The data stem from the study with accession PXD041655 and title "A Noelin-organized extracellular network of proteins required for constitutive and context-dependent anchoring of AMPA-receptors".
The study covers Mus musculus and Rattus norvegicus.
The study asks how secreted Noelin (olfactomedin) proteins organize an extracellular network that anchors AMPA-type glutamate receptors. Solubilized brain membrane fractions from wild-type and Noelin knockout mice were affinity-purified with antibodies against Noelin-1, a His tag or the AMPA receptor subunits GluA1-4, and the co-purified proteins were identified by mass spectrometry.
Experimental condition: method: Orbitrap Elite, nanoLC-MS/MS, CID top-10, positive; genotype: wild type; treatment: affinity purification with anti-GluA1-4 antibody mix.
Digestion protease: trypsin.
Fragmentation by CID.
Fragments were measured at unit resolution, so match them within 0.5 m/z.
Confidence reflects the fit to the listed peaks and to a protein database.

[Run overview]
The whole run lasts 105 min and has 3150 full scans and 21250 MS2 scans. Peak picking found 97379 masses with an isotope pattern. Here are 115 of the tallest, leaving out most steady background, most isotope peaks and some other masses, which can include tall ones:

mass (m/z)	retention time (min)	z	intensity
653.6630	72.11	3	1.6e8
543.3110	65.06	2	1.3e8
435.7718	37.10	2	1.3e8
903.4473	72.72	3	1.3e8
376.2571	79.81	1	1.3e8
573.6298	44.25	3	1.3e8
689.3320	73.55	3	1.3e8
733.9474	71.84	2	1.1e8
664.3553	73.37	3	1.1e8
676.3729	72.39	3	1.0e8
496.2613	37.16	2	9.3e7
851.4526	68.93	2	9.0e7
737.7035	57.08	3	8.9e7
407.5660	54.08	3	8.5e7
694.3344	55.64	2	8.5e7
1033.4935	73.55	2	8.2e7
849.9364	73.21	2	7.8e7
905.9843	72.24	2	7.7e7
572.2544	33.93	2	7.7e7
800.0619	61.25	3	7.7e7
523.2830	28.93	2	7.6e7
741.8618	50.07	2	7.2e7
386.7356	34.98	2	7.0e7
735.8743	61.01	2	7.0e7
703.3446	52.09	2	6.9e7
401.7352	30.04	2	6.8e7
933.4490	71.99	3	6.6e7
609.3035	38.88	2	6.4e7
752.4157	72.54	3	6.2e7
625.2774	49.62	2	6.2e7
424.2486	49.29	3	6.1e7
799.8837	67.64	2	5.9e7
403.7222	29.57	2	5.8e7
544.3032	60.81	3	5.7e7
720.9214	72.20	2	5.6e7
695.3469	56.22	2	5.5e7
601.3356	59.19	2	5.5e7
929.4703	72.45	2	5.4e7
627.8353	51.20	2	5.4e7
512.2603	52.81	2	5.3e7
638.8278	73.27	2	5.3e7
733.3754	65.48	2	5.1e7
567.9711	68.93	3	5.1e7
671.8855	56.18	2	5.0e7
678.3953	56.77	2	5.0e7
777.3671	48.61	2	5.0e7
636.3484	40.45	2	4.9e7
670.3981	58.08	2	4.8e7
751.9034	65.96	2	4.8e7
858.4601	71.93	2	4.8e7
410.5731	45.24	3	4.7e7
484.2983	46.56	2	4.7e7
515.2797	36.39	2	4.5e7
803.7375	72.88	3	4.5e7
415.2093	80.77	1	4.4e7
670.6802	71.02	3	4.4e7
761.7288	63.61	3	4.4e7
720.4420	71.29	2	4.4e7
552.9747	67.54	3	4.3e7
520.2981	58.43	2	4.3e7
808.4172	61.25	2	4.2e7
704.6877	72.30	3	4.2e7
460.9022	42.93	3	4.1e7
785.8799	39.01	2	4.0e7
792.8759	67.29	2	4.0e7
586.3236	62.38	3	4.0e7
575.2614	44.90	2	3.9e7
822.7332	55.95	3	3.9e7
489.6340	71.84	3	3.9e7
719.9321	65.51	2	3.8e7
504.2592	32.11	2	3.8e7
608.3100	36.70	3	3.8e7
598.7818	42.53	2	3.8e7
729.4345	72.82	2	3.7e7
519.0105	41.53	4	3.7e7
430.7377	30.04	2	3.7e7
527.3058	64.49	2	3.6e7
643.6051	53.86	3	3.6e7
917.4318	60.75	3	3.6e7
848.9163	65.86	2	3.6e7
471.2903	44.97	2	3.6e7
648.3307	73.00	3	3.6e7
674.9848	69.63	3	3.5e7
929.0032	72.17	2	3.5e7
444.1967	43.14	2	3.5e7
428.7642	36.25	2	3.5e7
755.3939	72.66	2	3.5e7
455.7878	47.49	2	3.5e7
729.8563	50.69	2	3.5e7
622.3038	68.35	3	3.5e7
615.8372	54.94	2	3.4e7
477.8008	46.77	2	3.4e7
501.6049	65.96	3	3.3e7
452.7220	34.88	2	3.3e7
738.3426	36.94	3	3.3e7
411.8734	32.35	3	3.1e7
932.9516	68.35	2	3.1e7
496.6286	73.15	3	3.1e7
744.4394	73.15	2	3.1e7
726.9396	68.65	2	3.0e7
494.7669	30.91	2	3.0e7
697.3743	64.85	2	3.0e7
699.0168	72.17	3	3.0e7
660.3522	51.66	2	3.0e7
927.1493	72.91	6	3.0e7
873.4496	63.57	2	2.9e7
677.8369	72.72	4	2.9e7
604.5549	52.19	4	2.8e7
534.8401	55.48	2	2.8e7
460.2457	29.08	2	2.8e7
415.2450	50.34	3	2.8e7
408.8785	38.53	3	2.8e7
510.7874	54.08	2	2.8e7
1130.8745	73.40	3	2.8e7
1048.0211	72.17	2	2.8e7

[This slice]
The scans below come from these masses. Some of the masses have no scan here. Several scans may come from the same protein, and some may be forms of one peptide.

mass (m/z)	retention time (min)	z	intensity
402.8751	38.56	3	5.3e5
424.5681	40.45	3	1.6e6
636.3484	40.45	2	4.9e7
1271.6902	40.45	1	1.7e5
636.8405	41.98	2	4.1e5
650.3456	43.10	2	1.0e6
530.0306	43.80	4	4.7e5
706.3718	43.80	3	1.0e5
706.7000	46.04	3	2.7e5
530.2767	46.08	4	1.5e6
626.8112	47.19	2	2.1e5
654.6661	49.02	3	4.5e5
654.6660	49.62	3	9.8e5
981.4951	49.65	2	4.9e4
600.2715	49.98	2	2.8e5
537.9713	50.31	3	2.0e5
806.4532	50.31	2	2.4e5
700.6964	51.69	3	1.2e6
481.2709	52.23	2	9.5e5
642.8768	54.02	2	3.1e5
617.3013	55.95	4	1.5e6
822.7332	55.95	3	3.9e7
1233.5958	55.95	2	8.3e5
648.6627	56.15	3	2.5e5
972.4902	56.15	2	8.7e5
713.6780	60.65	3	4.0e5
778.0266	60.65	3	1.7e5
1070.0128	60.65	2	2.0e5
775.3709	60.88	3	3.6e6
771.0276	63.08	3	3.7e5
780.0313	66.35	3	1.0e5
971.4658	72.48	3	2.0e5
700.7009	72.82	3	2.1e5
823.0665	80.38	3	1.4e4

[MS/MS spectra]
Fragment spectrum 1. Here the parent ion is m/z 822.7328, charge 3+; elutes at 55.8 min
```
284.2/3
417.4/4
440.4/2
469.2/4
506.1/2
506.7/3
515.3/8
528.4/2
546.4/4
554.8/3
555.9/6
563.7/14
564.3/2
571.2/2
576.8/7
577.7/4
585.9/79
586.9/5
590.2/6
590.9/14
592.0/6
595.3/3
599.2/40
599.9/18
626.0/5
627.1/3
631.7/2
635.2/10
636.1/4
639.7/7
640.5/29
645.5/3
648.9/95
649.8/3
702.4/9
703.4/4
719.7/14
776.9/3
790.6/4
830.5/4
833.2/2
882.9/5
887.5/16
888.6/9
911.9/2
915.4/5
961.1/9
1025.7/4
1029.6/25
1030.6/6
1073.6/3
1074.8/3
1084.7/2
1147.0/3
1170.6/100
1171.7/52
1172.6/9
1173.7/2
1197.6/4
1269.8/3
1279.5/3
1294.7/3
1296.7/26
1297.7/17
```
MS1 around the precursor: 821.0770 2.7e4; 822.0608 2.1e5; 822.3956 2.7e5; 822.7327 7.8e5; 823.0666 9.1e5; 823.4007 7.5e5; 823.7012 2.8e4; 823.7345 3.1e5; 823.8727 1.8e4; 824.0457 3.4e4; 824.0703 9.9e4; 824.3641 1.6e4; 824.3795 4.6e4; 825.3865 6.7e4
Top hit: RGNAGDC[Carbamidomethyl]LANPAVPWGQGVEIER
Assignment confidence: 99%
Peak identities:
  417.4 y3
  515.3 b10++
  546.4 y4
  563.7 b11++
  571.2 b6
  585.9 y10++
  599.2 b12++
  635.2 y11++
  645.5 y5
  648.9 b13++
  702.4 y6
  703.4 y6 13C
  719.7 y13++
  790.6 b15++
  830.5 y7
  882.9 b17++
  887.5 y8
  888.6 y8 13C
  915.4 b9
  961.1 b19++
  1029.6 b10
  1030.6 b10 13C
  1073.6 y9
  1074.8 y9 13C
  1170.6 y10
  1171.7 y10 13C
  1197.6 b12
  1269.8 y11
  1296.7 b13
  1297.7 b13 13C

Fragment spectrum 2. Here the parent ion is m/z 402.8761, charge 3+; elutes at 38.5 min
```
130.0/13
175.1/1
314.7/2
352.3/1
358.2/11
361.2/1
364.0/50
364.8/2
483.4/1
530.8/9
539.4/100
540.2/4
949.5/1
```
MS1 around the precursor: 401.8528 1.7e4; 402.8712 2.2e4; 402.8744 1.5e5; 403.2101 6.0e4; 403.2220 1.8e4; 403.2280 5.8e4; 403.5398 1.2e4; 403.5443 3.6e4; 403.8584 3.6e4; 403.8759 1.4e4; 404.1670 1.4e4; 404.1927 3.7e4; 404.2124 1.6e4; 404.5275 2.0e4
Top hit: KIGYWS[Dehydrated]EVDK
Assignment confidence: 20%
Next best: KIGYWSE[Dehydrated]VDK, 15%; none of these, 65%
Peak identities, assuming the first:
  130.0 y1-NH3
  361.2 y3
  364.0 y6-H2O++
  530.8 b9++ or y9-H2O++
  539.4 y9++

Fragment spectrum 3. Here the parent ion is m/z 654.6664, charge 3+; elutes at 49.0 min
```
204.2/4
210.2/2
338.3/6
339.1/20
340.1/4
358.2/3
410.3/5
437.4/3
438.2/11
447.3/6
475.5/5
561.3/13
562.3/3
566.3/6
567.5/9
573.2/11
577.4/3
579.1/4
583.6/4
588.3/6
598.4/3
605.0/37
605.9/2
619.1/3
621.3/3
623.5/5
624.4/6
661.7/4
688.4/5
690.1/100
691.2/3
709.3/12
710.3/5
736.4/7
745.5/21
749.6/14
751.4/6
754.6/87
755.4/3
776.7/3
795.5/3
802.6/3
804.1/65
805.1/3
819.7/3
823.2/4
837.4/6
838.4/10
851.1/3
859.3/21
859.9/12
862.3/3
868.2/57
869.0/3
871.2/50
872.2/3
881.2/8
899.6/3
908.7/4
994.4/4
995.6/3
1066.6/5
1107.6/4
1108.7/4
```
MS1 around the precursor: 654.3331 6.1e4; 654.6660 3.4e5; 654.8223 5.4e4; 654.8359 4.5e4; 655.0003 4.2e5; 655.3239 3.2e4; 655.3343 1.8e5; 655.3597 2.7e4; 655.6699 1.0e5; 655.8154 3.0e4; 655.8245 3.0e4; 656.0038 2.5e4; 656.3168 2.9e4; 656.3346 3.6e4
Top hit: QVQVEGLSGNIKFDQN[Deamidated]GK
Assignment confidence: 85%
Next best: QVQVEGLSGNIKFDQ[Deamidated]NGK, 15%
Peak identities, assuming the first:
  204.2 y2
  210.2 b2-H2O
  338.3 b3-H2O
  339.1 b3-NH3
  438.2 b4-NH3
  447.3 y4
  561.3 y10++
  566.3 b5-H2O
  567.5 b5-NH3
  573.2 y16-H2O+++
  605.0 y11++
  624.4 b6-NH3
  690.1 y13++
  709.3 y6
  710.3 y6 13C
  736.4 b7-H2O
  745.5 y14-H2O++
  749.6 b14-H2O++
  754.6 y14++ or b7
  804.1 y15++
  837.4 y7
  859.3 y16-H2O++ or y16-NH3++
  868.2 y16++
  871.2 b16-H2O++
  1107.6 b11-H2O

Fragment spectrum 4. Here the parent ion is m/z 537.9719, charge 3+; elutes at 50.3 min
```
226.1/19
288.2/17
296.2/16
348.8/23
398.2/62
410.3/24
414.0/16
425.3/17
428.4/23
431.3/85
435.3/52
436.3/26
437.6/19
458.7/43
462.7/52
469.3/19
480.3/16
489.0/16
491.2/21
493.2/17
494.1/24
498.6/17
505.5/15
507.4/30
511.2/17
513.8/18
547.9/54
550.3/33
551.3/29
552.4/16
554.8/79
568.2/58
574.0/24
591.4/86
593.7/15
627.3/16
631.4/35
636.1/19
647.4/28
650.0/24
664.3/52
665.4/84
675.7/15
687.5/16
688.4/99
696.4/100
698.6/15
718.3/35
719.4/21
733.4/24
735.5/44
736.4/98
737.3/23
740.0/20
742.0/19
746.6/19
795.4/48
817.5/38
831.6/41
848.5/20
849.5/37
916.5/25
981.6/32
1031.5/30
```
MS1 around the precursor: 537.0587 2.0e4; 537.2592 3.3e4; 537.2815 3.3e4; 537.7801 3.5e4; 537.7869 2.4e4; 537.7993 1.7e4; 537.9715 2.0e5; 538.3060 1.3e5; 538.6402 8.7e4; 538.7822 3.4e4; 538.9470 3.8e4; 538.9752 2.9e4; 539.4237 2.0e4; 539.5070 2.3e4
Top hit: ALK[Formyl]QVQVEGLSGNIK
Assignment confidence: 55%
Next best: [Formyl]-ALKQVQVEGLSGNIK, 30%
Peak identities, assuming the first:
  348.8 b6++
  398.2 b7++
  431.3 y4
  458.7 y9++
  462.7 b8++
  469.3 b4
  491.2 b9++
  547.9 b10++
  550.3 b5-H2O
  568.2 b5
  591.4 b11++
  631.4 y6
  688.4 y7
  696.4 b6
  733.4 b14++
  795.4 b7
  817.5 y8
  916.5 y9
  981.6 b9

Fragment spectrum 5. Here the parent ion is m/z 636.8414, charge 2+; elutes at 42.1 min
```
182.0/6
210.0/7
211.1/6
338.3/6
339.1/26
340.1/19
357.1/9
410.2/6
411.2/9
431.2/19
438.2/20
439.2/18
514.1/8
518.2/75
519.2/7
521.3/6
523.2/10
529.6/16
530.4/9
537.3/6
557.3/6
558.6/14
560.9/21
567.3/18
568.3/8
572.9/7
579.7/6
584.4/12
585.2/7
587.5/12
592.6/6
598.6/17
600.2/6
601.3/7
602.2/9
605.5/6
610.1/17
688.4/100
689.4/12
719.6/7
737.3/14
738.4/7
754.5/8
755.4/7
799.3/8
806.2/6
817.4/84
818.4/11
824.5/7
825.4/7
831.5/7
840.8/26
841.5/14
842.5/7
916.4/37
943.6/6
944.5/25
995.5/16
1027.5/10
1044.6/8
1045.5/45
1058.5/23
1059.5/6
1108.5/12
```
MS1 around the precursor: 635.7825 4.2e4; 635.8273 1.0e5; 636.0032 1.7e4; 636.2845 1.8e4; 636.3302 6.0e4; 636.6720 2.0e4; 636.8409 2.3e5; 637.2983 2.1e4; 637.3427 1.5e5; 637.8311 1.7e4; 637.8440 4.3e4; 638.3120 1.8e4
Top hit: QVQ[Deamidated]VEGLSGNIK
Assignment confidence: 95%
Peak identities:
  210.0 b2-H2O
  339.1 b3-H2O
  357.1 b3
  431.2 y4
  438.2 b4-H2O
  518.2 y5
  519.2 y5 13C
  523.2 y10++
  557.3 a5
  567.3 b5-H2O
  572.9 y11++
  585.2 b5
  688.4 y7
  689.4 y7 13C
  737.3 b7-H2O
  817.4 y8
  818.4 y8 13C
  824.5 b8-H2O
  825.4 b8-NH3
  916.4 y9
  995.5 b10-H2O
  1045.5 y10
  1108.5 b11-H2O

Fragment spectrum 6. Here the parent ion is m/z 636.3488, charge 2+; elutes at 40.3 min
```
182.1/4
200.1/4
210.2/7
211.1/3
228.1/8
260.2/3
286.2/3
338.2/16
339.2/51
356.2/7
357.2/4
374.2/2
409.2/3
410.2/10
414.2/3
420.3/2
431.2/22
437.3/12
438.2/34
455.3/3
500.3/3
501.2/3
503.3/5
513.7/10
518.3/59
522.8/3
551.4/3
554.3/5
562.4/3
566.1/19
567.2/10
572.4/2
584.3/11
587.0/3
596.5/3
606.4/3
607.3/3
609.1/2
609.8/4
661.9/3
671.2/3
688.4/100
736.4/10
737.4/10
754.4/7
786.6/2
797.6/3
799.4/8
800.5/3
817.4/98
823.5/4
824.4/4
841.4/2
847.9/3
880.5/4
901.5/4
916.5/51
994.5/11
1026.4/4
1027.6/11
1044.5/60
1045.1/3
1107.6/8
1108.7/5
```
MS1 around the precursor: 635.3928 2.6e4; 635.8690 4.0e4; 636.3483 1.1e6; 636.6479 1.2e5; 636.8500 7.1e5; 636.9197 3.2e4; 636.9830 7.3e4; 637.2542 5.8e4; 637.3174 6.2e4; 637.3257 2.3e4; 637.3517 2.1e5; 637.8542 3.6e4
Relative to scan 5, this peptide measures about 0.99 Da lighter. The peaks in common include that scan's y4, y5, y7, y8, y9, y10++ and y11++.
Top hit: QVQVEGLSGNIK
Assignment confidence: 99%
Peak identities:
  200.1 a2
  210.2 b2-H2O
  228.1 b2
  260.2 y2
  338.2 b3-H2O
  339.2 b3-NH3
  374.2 y3
  409.2 y8++
  414.2 y4-NH3
  431.2 y4
  437.3 b4-H2O
  438.2 b4-NH3
  455.3 b4
  500.3 y5-H2O
  513.7 y10-H2O++
  518.3 y5
  522.8 y10++
  572.4 y11++
  584.3 b5
  688.4 y7
  736.4 b7-H2O
  754.4 b7
  799.4 y8-H2O
  800.5 y8-H2O 13C
  817.4 y8
  841.4 b8
  880.5 b9-H2O
  916.5 y9
  994.5 b10-H2O
  1027.6 y10-NH3
  1044.5 y10
  1107.6 b11-H2O

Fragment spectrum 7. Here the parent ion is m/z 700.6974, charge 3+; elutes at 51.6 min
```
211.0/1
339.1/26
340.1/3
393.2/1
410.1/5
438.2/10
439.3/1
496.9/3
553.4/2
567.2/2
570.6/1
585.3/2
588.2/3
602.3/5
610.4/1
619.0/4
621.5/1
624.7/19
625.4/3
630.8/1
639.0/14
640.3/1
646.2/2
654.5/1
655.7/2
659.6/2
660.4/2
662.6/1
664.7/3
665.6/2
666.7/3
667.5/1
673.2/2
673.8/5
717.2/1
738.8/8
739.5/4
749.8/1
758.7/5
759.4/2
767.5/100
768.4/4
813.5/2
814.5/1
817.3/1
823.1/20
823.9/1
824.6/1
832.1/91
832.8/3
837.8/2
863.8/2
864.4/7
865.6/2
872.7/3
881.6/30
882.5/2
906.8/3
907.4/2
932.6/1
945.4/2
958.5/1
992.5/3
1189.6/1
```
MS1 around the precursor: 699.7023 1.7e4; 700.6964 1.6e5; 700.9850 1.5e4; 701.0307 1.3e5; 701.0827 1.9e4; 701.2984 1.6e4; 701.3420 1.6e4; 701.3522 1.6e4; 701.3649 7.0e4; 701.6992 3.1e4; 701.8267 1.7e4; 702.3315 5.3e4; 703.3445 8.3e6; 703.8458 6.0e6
Top hit: [Gln->pyro-Glu]-QVQVEGLSGNIKFDQNGKR
Assignment confidence: 99%
Peak identities:
  339.1 b3
  438.2 b4
  439.3 b4 13C
  496.9 y8++
  567.2 b5
  602.3 y5
  619.0 b12++
  624.7 y17-H2O+++
  639.0 y11++
  738.8 y13++
  767.5 y14++
  823.1 y15-H2O++
  832.1 y15++
  864.4 y7
  865.6 y7 13C
  881.6 y16++
  945.4 y17++
  992.5 y8

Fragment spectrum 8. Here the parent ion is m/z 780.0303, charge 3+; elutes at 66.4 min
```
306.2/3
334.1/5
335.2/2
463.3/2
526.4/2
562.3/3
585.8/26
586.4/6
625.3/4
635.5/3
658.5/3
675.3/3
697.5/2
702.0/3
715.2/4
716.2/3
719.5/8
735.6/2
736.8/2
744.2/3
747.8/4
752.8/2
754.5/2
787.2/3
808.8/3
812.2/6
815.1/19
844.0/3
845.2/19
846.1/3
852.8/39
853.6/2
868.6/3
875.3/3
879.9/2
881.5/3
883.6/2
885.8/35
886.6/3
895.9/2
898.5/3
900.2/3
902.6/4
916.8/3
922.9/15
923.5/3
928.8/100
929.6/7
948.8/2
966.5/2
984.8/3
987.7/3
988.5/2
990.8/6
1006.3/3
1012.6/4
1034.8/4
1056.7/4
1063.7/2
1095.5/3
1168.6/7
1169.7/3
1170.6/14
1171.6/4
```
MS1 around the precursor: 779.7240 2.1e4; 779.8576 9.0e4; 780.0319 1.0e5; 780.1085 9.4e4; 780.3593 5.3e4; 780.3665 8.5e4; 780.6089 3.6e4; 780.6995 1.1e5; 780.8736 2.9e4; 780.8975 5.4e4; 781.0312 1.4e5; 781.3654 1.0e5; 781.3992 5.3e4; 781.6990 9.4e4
Top hit: [Formyl]-GNAGDC[Carbamidomethyl]LANPAVPWGQGVEIER
Assignment confidence: 35%
Next best: none of these, 65%
Peak identities:
  585.8 y10++
  635.5 y11++
  719.5 y13++
  787.2 b8
  868.6 y16++
  1168.6 b12
  1169.7 b12 13C
  1170.6 y10
  1171.6 y10 13C

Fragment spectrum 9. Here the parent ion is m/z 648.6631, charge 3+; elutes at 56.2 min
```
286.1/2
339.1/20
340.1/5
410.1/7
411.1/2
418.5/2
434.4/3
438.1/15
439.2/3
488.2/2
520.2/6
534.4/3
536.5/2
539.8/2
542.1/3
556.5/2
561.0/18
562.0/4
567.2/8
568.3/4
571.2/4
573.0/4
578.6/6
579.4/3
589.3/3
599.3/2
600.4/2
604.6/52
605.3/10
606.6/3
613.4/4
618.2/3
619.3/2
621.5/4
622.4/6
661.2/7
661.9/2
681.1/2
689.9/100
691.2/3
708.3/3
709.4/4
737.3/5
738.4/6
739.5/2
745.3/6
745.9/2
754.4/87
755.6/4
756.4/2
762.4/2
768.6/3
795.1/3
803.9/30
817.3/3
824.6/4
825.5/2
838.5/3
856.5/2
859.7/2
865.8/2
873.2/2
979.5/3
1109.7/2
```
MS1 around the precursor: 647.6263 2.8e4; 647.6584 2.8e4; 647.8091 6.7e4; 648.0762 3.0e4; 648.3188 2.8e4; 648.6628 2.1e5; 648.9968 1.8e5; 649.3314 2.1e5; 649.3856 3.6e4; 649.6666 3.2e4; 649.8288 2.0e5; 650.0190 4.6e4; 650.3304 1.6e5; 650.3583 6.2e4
Compared with scan 7, the neutral mass is about 156.10 Da lighter. The peaks in common include scan 7's b3, b4 and b5. Shifted by that mass, divided by the ion's charge: that scan's y7 to 708.3 (y6 here), y11++ to 561.0 (y10++ here), y14++ to 689.9 (y13++ here), y15++ to 754.4 (y14++ here), y16++ to 803.9 (y15++ here).
Top hit: [Gln->pyro-Glu]-QVQVEGLSGNIKFDQNGK
Assignment confidence: 99%
Peak identities:
  339.1 b3
  438.1 b4
  439.2 b4 13C
  561.0 y10++
  567.2 b5
  568.3 b5 13C
  604.6 y11++
  689.9 y13++
  708.3 y6
  737.3 b7
  754.4 y14++
  803.9 y15++

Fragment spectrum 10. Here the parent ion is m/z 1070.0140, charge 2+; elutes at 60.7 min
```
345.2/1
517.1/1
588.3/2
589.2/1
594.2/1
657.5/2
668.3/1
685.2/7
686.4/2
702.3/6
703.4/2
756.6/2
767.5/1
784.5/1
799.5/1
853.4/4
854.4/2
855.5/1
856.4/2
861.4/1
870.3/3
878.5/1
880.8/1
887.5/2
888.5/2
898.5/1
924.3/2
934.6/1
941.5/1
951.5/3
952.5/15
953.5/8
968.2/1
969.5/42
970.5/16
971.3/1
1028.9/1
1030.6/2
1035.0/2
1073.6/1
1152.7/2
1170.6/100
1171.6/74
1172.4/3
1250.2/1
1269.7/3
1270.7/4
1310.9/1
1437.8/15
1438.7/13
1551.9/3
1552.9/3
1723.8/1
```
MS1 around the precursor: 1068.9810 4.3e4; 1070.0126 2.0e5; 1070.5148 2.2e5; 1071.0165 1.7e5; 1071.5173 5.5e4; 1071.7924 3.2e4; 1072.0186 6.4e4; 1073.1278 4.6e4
Against scan 1, this peptide measures about 327.16 Da lighter. Recurring here: that scan's y8, y9, y10 and y11. Moved by the same mass: that scan's b12 to 870.3 (b9 here), b13 to 969.5 (b10 here).
Top hit: AGDC[Carbamidomethyl]LANPAVPWGQGVEIER
Assignment confidence: 90%
Peak identities:
  685.2 b7-NH3
  686.4 b7-NH3 13C
  853.4 b9-NH3
  854.4 b9-NH3 13C
  870.3 b9
  887.5 y8
  951.5 b10-H2O
  952.5 b10-NH3
  953.5 b10-NH3 13C
  969.5 b10
  970.5 b10 13C
  1073.6 y9
  1170.6 y10
  1171.6 y10 13C
  1269.7 y11
  1437.8 y13
  1438.7 y13 13C
  1551.9 y14
  1552.9 y14 13C

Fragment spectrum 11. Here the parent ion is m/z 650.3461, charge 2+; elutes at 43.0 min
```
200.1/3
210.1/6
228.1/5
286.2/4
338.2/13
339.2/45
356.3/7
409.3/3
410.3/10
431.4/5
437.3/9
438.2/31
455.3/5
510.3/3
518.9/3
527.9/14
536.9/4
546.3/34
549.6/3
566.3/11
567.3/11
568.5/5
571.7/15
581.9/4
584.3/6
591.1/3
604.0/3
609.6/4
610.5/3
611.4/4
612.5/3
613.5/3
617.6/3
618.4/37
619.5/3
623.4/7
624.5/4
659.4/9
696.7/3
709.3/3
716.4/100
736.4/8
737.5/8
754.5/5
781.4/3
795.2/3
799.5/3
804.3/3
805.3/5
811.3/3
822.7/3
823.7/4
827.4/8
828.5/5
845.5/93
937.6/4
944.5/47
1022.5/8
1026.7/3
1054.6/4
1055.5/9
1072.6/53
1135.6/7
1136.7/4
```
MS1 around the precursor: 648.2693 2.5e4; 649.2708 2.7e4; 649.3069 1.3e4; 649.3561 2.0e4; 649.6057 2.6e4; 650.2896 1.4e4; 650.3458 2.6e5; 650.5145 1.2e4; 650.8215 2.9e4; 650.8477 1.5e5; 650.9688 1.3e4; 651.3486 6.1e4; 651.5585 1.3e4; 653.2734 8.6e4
Against scan 6, this peptide measures about 27.99 Da heavier. Recurring here: that scan's b2, b4, b5, b7 and y4. Moved by the same mass: that scan's y5 to 546.3, y7 to 716.4, y8 to 845.5, y9 to 944.5, y10 to 1072.6.
Top hit: QVQVEGLS[Formyl]GNIK
Assignment confidence: 90%
Peak identities:
  200.1 a2
  210.1 b2-H2O
  228.1 b2
  338.2 b3-H2O
  339.2 b3-NH3
  431.4 y4
  437.3 b4-H2O
  438.2 b4-NH3
  455.3 b4
  527.9 y10-H2O++
  536.9 y10++
  546.3 y5
  566.3 b5-H2O
  584.3 b5
  623.4 b6-H2O
  624.5 b6-H2O 13C
  659.4 y6
  716.4 y7
  736.4 b7-H2O
  754.5 b7
  827.4 y8-H2O
  845.5 y8
  944.5 y9
  1022.5 b10-H2O
  1054.6 y10-H2O
  1055.5 y10-NH3
  1072.6 y10
  1135.6 b11-H2O

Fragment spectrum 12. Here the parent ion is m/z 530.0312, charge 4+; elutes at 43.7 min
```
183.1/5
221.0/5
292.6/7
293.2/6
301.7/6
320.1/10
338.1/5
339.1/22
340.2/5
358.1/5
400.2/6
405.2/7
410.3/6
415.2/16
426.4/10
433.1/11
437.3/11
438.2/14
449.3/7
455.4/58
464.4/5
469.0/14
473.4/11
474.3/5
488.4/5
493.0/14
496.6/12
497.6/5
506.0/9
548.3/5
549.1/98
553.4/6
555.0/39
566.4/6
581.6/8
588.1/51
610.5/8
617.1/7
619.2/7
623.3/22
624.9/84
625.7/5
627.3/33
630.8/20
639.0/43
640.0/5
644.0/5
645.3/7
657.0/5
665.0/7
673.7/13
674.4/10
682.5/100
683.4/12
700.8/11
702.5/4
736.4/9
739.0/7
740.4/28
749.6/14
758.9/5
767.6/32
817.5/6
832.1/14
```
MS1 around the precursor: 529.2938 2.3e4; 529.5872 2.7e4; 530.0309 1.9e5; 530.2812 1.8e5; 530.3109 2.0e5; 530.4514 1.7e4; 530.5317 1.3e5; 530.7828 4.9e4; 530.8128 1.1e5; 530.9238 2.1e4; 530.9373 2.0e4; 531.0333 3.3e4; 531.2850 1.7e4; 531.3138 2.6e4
Relative to scan 7, the neutral mass is about 17.03 Da heavier. The peaks in common include that scan's y11++, y13++, y14++ and y15++. Shifted by that mass, divided by the ion's charge: scan 7's b12++ to 627.3.
Top hit: QVQVEGLSGNIKFDQNGKR
Assignment confidence: 99%
Peak identities:
  339.1 b3-NH3
  426.4 y11+++
  437.3 b4-H2O
  438.2 b4-NH3
  455.4 b4 or y12+++
  493.0 y13+++
  553.4 y9++
  566.4 b5-H2O
  588.1 y16+++
  610.5 y10++
  623.3 b6-H2O
  627.3 b12++
  639.0 y11++
  682.5 y12++
  700.8 b13++
  736.4 b7-H2O
  739.0 y13++
  749.6 b14-H2O++
  767.6 y14++
  832.1 y15++

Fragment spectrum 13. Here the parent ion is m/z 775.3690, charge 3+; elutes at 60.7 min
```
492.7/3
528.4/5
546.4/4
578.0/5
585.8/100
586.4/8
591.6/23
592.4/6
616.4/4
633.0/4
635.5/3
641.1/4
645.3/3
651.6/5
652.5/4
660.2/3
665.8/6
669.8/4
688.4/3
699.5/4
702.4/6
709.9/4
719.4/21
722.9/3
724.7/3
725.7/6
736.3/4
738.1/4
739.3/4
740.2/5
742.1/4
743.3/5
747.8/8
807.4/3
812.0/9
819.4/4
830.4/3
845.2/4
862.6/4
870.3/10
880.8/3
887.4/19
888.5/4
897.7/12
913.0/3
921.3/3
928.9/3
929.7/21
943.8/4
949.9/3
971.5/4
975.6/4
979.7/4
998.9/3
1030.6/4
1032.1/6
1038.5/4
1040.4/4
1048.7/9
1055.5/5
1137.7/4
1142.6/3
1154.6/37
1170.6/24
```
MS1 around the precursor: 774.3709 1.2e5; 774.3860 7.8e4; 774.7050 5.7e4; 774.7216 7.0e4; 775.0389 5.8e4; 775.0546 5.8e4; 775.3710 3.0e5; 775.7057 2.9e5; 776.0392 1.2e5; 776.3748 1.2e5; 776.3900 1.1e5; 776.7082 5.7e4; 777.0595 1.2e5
Top hit: GNAGDC[Propionamide]LANPAVPWGQGVEIER
Assignment confidence: 35%
Next best: none of these, 65%
Peak identities:
  546.4 y4
  585.8 y10++
  635.5 y11++
  719.4 y13++ or b14++
  812.0 y15++ or b16++
  887.4 b9 or y8
  1154.6 b12
  1170.6 y10

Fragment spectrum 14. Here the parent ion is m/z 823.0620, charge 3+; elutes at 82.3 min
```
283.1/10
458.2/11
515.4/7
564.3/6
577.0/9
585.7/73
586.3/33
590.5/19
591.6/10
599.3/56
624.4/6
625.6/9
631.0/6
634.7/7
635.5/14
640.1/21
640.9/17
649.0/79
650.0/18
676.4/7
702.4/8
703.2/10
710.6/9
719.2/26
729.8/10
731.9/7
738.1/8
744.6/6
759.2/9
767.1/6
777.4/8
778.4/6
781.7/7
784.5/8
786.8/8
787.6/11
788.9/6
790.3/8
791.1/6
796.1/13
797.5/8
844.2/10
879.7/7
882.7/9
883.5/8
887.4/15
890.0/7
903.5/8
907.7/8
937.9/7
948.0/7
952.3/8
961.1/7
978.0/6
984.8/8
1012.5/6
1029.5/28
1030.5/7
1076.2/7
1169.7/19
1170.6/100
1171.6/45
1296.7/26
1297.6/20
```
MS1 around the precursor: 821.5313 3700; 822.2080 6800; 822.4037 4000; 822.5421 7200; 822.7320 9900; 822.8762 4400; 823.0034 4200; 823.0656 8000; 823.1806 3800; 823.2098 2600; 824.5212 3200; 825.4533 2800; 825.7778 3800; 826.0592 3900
Against scan 1, this peptide measures about 0.99 Da heavier. The peaks in common include scan 1's b12++, b13++, y6, y8, y10, y10++, y11++ and y13++.
Top hit: RGNAGDC[Carbamidomethyl]LAN[Deamidated]PAVPWGQGVEIER
Assignment confidence: 65%
Next best: RGN[Deamidated]AGDC[Carbamidomethyl]LANPAVPWGQGVEIER, 10%; RGNAGDC[Carbamidomethyl]LANPAVPWGQGVEIER selected as M+1, 10%; none of these, 15%
Peak identities, assuming the first:
  458.2 b9++
  564.3 b11++
  585.7 y10++
  599.3 b12++
  635.5 y11++
  649.0 b13++
  702.4 y6
  703.2 a7
  719.2 y13++
  777.4 y14++
  844.2 b8
  887.4 y8
  1012.5 b10-H2O
  1170.6 y10
  1171.6 y10 13C

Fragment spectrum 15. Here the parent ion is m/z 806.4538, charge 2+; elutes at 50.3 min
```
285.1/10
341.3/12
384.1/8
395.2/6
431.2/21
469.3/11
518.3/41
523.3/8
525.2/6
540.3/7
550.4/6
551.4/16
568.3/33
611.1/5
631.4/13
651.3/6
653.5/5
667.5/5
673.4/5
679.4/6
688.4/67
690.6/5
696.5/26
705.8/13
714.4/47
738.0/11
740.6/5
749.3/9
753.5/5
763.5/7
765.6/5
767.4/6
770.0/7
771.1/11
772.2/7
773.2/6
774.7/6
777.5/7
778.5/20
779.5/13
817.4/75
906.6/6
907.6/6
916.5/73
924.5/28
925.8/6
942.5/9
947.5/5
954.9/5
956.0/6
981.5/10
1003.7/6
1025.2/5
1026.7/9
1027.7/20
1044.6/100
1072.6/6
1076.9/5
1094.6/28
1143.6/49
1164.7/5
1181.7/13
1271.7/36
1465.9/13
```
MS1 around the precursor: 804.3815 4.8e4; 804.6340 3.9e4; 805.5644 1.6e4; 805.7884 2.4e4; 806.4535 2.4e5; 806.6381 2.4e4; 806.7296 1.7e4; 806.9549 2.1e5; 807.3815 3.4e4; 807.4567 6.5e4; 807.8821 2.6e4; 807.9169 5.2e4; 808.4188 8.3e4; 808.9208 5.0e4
Compared with scan 6, the neutral mass is about 340.21 Da heavier. The peaks in common include that scan's y4, y5, y7, y8, y9 and y10. Moved by the same mass: that scan's b2 to 568.3 (b5 here), b5 to 924.5 (b8 here), b7 to 1094.6 (b10 here), b8 to 1181.7 (b11 here).
Top hit: ALK[Formyl]QVQVEGLSGNIK
Assignment confidence: 90%
Peak identities:
  341.3 b3
  431.2 y4
  469.3 b4
  518.3 y5
  540.3 a5
  550.4 b5-H2O
  551.4 b5-NH3
  568.3 b5
  631.4 y6
  679.4 b6-NH3
  688.4 y7
  696.5 b6
  714.4 y13++
  771.1 y14++
  777.5 b7-H2O
  778.5 b7-NH3
  779.5 b7-NH3 13C
  817.4 y8
  906.6 b8-H2O
  907.6 b8-NH3
  916.5 y9
  924.5 b8
  981.5 b9
  1026.7 y10-H2O
  1044.6 y10
  1094.6 b10
  1143.6 y11
  1164.7 b11-NH3
  1181.7 b11
  1271.7 y12
  1465.9 b14

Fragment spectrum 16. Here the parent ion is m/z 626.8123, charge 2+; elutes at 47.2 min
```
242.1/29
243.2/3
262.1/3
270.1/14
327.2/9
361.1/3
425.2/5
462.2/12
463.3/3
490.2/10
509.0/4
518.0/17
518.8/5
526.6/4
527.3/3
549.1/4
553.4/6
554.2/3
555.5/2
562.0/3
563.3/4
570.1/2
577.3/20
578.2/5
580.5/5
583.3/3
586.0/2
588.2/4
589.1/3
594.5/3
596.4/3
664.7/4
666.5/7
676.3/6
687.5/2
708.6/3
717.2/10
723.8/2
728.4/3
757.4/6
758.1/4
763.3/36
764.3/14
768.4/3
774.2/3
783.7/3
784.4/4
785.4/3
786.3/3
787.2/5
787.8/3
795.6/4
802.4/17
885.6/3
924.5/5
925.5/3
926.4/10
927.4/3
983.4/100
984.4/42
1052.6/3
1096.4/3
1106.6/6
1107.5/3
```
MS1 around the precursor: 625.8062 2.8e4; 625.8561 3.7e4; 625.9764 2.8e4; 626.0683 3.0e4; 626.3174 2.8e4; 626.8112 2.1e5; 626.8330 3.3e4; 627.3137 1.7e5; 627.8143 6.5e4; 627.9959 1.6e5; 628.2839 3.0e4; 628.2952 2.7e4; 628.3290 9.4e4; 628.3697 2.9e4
Top hit: K[Formyl]IGYWSEVDK
Assignment confidence: 80%
Next best: [Formyl]-KIGYWSEVDK, 10%
Peak identities, assuming the first:
  242.1 a2
  262.1 y2
  270.1 b2
  327.2 b3
  361.1 y3
  462.2 a4
  490.2 y4 or b4
  577.3 y5
  578.2 y5 13C
  676.3 b5
  763.3 y6
  764.3 y6 13C
  926.4 y7
  927.4 y7 13C
  983.4 y8
  984.4 y8 13C
  1096.4 y9
  1106.6 b9
  1107.5 b9 13C

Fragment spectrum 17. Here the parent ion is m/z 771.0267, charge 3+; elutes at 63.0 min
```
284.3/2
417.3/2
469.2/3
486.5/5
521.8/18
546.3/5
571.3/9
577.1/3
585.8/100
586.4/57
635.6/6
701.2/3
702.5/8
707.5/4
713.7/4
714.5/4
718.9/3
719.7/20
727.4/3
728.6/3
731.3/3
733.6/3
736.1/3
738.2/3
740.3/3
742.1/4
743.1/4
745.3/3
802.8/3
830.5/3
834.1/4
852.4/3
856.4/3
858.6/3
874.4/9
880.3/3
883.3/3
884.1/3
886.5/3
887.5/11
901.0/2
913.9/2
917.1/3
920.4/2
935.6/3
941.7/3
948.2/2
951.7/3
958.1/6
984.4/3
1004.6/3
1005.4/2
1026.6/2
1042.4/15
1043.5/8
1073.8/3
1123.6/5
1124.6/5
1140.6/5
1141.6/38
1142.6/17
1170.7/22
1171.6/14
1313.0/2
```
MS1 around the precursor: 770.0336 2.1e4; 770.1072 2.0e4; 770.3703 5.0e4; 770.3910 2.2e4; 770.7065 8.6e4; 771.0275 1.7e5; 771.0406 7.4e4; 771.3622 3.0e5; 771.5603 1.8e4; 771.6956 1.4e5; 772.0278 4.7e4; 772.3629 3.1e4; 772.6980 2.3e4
Compared with scan 1, this peptide measures about 155.12 Da lighter. Shared peaks include that scan's y4, y6, y7, y8, y10, y10++, y11++ and y13++. Shifted by that mass, divided by the ion's charge: that scan's b10 to 874.4 (b9 here), b12 to 1042.4 (b11 here), b12++ to 521.8 (b11++ here), b13 to 1141.6 (b12 here), b13++ to 571.3 (b12++ here).
Top hit: GN[Deamidated]AGDC[Carbamidomethyl]LANPAVPWGQGVEIER
Assignment confidence: 65%
Next best: GNAGDC[Carbamidomethyl]LAN[Deamidated]PAVPWGQGVEIER, 20%; none of these, 15%
Peak identities, assuming the first:
  417.3 y3
  521.8 b11++
  546.3 y4
  571.3 b12++
  585.8 y10++
  635.6 y11++
  702.5 y6
  719.7 y13++
  830.5 y7
  834.1 b17++
  856.4 b9-H2O
  874.4 b9
  887.5 y8
  1004.6 b20++
  1042.4 b11
  1043.5 b11 13C
  1141.6 b12
  1142.6 b12 13C
  1170.7 y10
  1171.6 y10 13C

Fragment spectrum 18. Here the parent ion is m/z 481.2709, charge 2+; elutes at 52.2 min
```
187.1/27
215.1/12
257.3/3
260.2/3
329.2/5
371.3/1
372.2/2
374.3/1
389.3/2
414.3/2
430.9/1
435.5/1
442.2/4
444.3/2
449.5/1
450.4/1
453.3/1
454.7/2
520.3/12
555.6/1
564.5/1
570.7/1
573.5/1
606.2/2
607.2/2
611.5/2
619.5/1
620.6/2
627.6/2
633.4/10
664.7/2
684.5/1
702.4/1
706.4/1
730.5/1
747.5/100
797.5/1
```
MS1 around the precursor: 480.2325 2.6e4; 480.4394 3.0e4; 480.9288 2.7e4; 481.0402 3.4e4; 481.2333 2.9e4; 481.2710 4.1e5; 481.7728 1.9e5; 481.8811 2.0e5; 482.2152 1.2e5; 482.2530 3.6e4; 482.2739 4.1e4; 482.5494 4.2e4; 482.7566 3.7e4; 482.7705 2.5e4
Top hit: TINIMELK
Assignment confidence: 99%
Peak identities:
  187.1 a2
  215.1 b2
  260.2 y2
  329.2 b3
  372.2 y3-NH3
  389.3 y3
  442.2 b4
  520.3 y4
  633.4 y5
  747.5 y6

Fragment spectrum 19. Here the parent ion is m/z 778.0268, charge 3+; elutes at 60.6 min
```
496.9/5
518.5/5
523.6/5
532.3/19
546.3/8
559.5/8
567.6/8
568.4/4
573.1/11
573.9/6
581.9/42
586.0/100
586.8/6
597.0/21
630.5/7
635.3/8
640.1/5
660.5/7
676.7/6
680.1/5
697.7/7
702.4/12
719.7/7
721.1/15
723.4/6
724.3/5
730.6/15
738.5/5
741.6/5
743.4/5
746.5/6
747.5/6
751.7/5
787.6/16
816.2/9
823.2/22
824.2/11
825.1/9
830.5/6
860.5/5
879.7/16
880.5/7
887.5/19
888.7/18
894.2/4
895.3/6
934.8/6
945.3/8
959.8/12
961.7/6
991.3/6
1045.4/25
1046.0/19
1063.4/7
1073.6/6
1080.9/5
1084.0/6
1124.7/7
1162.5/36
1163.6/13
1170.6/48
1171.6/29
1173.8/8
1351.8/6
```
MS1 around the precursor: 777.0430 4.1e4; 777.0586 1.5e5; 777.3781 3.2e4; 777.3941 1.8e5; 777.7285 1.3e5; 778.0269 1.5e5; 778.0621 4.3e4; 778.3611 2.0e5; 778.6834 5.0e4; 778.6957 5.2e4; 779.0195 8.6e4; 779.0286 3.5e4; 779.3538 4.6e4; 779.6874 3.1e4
Top hit: no peptide assigned

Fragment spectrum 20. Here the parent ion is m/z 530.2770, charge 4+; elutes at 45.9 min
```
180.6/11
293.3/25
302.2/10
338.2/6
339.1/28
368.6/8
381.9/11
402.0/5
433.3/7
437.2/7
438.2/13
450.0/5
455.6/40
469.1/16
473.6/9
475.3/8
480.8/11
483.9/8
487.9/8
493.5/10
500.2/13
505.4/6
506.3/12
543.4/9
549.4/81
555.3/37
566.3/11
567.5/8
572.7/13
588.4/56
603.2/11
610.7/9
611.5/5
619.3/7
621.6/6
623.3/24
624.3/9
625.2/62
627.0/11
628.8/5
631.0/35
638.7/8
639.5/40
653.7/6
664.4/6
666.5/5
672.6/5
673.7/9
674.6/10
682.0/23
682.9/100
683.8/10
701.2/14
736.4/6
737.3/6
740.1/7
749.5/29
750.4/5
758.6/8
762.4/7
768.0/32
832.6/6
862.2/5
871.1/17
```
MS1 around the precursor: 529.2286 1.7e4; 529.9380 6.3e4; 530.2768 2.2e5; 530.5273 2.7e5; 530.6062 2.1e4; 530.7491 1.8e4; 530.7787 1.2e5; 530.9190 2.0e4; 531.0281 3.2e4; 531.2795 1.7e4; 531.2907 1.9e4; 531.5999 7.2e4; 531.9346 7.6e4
Compared with scan 12, this peptide measures about 0.98 Da heavier. Recurring here: that scan's y10++, y11++, y12++, y14++, y15++ and y16+++.
Top hit: QVQVEGLSGNIKFDQN[Deamidated]GKR
Assignment confidence: 95%
Peak identities:
  180.6 y3++
  302.2 y5++
  338.2 b3-H2O
  339.1 b3-NH3
  433.3 y7++
  437.2 b4-H2O
  438.2 b4-NH3
  455.6 y12+++
  475.3 y4
  493.5 y13+++
  555.3 y15+++
  566.3 b5-H2O
  588.4 y16+++
  603.2 y5
  610.7 y10++
  623.3 b6-H2O
  624.3 b6-H2O 13C
  639.5 y11++
  682.9 y12++
  701.2 b13++ or y6-NH3
  736.4 b7-H2O
  749.5 b14-H2O++
  758.6 b14++
  768.0 y14++
  832.6 y15++
  871.1 b16-H2O++

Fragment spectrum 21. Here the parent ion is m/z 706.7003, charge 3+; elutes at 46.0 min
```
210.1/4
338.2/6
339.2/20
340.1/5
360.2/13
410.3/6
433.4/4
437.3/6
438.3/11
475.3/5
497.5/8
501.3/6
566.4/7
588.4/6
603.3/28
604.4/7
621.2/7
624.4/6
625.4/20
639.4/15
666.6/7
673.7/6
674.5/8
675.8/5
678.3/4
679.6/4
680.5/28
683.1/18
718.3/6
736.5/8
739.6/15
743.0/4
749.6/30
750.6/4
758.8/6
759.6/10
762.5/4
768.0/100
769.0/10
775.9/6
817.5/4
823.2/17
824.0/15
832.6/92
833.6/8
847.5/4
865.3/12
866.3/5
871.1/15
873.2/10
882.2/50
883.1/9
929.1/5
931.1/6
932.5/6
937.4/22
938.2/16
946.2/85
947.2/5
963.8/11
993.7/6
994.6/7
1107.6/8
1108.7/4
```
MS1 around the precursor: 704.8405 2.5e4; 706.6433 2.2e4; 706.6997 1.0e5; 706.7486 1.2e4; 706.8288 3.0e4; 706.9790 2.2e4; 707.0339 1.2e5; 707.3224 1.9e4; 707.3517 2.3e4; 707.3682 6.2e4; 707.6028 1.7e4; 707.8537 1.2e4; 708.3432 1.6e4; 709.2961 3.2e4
The same neutral mass as scan 20, in a different charge state and at about the same time. Shared peaks include that scan's y4, y5, y7++, y11++, y12++, y14++ and y15++.
Top hit: QVQVEGLSGNIKFDQN[Deamidated]GKR
Assignment confidence: 98%
Peak identities:
  210.1 b2-H2O
  338.2 b3-H2O
  339.2 b3-NH3
  360.2 y3
  433.4 y7++
  437.3 b4-H2O
  438.3 b4-NH3
  475.3 y4
  497.5 y8++
  603.3 y5
  604.4 y5 13C
  624.4 b6-NH3
  639.4 y11++
  683.1 y12++
  718.3 y6
  739.6 y13++
  749.6 b14-H2O++
  768.0 y14++
  832.6 y15++
  847.5 y7-H2O
  865.3 y7
  866.3 y7 13C
  871.1 b16-H2O++
  873.2 y16-H2O++
  882.2 y16++
  946.2 y17++
  963.8 b18-H2O++
  993.7 y8
  1107.6 b11-H2O
  1108.7 b11-H2O 13C

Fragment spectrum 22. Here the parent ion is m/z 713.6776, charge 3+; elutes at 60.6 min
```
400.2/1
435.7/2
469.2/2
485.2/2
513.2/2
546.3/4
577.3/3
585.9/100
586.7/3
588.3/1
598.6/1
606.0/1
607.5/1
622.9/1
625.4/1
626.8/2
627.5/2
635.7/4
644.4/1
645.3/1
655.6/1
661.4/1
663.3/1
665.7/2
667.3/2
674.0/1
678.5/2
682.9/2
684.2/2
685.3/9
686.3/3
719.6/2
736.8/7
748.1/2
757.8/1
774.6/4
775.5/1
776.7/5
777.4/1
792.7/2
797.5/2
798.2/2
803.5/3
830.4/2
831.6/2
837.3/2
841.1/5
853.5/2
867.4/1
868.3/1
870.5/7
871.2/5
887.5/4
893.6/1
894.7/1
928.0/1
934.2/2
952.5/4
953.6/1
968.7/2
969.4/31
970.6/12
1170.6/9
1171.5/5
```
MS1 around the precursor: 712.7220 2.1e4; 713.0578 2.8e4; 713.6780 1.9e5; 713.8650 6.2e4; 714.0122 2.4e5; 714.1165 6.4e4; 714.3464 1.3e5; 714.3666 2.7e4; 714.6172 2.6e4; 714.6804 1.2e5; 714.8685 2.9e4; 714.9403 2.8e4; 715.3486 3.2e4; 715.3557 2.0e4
The same neutral mass as scan 10, in a different charge state and at about the same time. The peaks in common include scan 10's b10, y8 and y10.
Top hit: AGDC[Carbamidomethyl]LANPAVPWGQGVEIER
Assignment confidence: 90%
Peak identities:
  485.2 b10++
  546.3 y4
  585.9 y10++
  685.3 b7-NH3
  686.3 b7-NH3 13C
  776.7 y14++
  797.5 b16++
  887.5 y8
  969.4 b10
  970.6 b10 13C
  1170.6 y10
  1171.5 y10 13C

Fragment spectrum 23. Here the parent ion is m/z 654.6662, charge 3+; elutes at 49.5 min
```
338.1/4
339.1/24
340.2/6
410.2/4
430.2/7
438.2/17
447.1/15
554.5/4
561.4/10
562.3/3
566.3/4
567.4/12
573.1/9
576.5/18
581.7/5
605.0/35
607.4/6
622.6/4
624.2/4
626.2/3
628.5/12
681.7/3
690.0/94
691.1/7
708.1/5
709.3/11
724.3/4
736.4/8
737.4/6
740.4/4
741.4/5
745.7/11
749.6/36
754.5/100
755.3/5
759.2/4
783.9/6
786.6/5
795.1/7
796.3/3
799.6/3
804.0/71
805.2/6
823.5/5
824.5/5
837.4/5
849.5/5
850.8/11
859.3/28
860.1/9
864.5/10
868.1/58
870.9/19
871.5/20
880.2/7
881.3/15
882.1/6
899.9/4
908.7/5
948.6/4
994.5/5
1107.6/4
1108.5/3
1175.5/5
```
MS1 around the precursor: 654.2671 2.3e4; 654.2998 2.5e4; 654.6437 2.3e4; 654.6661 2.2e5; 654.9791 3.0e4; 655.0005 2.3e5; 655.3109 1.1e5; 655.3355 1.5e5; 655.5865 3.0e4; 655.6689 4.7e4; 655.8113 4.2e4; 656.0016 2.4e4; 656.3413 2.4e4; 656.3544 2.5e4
The same precursor as scan 3. Recurring here: scan 3's y4, y6, y7, y10++, y11++, y13++, y15++ and y16++.
Top hit: QVQVEGLSGNIKFDQN[Deamidated]GK
Assignment confidence: 90%
Next best: QVQVEGLSGNIKFDQ[Deamidated]NGK, 5%
Peak identities, assuming the first:
  338.1 b3-H2O
  339.1 b3-NH3
  438.2 b4-NH3
  447.1 y4
  561.4 y10++
  566.3 b5-H2O
  567.4 b5-NH3
  605.0 y11++
  690.0 y13++
  709.3 y6
  736.4 b7-H2O
  749.6 b14-H2O++
  754.5 b7 or y14++
  804.0 y15++
  823.5 b8-H2O
  837.4 y7
  868.1 y16++
  870.9 b16-H2O++
  994.5 b10-H2O
  1107.6 b11-H2O
  1108.5 b11-H2O 13C

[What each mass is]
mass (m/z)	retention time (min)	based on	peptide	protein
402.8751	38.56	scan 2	KIGYWS[Dehydrated]EVDK (only a guess)	Gria2, if the peptide is right
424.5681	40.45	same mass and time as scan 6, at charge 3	QVQVEGLSGNIK	Gria2
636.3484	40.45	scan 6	QVQVEGLSGNIK	Gria2
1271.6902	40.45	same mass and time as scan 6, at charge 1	QVQVEGLSGNIK	Gria2
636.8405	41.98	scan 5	QVQ[Deamidated]VEGLSGNIK	Gria2
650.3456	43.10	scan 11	QVQVEGLS[Formyl]GNIK	Gria2
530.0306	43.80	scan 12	QVQVEGLSGNIKFDQNGKR	Gria2
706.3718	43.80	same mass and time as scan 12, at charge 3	QVQVEGLSGNIKFDQNGKR	Gria2
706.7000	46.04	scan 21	QVQVEGLSGNIKFDQN[Deamidated]GKR	Gria2
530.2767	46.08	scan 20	QVQVEGLSGNIKFDQN[Deamidated]GKR	Gria2
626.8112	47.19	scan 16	K[Formyl]IGYWSEVDK (site uncertain)	Gria2
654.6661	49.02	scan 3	QVQVEGLSGNIKFDQN[Deamidated]GK (site uncertain)	Gria2
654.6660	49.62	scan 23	QVQVEGLSGNIKFDQN[Deamidated]GK (site uncertain)	Gria2
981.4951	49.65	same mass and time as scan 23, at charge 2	QVQVEGLSGNIKFDQN[Deamidated]GK (site uncertain)	Gria2
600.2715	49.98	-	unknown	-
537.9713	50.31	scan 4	ALK[Formyl]QVQVEGLSGNIK (site uncertain)	Gria2
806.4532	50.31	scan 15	ALK[Formyl]QVQVEGLSGNIK	Gria2
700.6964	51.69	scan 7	[Gln->pyro-Glu]-QVQVEGLSGNIKFDQNGKR	Gria2
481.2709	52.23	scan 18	TINIMELK	Gria2
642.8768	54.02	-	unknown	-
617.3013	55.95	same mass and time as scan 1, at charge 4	RGNAGDC[Carbamidomethyl]LANPAVPWGQGVEIER	Gria2
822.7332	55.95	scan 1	RGNAGDC[Carbamidomethyl]LANPAVPWGQGVEIER	Gria2
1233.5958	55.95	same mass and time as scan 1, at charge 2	RGNAGDC[Carbamidomethyl]LANPAVPWGQGVEIER	Gria2
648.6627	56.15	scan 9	[Gln->pyro-Glu]-QVQVEGLSGNIKFDQNGK	Gria2
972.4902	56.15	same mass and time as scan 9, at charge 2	[Gln->pyro-Glu]-QVQVEGLSGNIKFDQNGK	Gria2
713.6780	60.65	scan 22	AGDC[Carbamidomethyl]LANPAVPWGQGVEIER	Gria2
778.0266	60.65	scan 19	unknown	-
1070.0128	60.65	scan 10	AGDC[Carbamidomethyl]LANPAVPWGQGVEIER	Gria2
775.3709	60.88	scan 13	GNAGDC[Propionamide]LANPAVPWGQGVEIER (only a guess)	Gria2, if the peptide is right
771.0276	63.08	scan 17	GN[Deamidated]AGDC[Carbamidomethyl]LANPAVPWGQGVEIER (site uncertain)	Gria2
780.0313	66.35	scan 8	[Formyl]-GNAGDC[Carbamidomethyl]LANPAVPWGQGVEIER (only a guess)	Gria2, if the peptide is right
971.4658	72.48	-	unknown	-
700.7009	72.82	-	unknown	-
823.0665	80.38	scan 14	RGNAGDC[Carbamidomethyl]LAN[Deamidated]PAVPWGQGVEIER (modification uncertain)	Gria2

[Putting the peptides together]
- Scans 1, 3, 4, 5, 6, 7, 9, 10, 11, 12, 14, 15, 16, 17, 18, 20, 21, 22 and 23: 9 peptides of Glutamate receptor 2 (Gria2, P23819). These scans cover residues 324-368, 372-379 and 385-394 of its 883 residues. Scans 2, 8 and 13 may belong here too.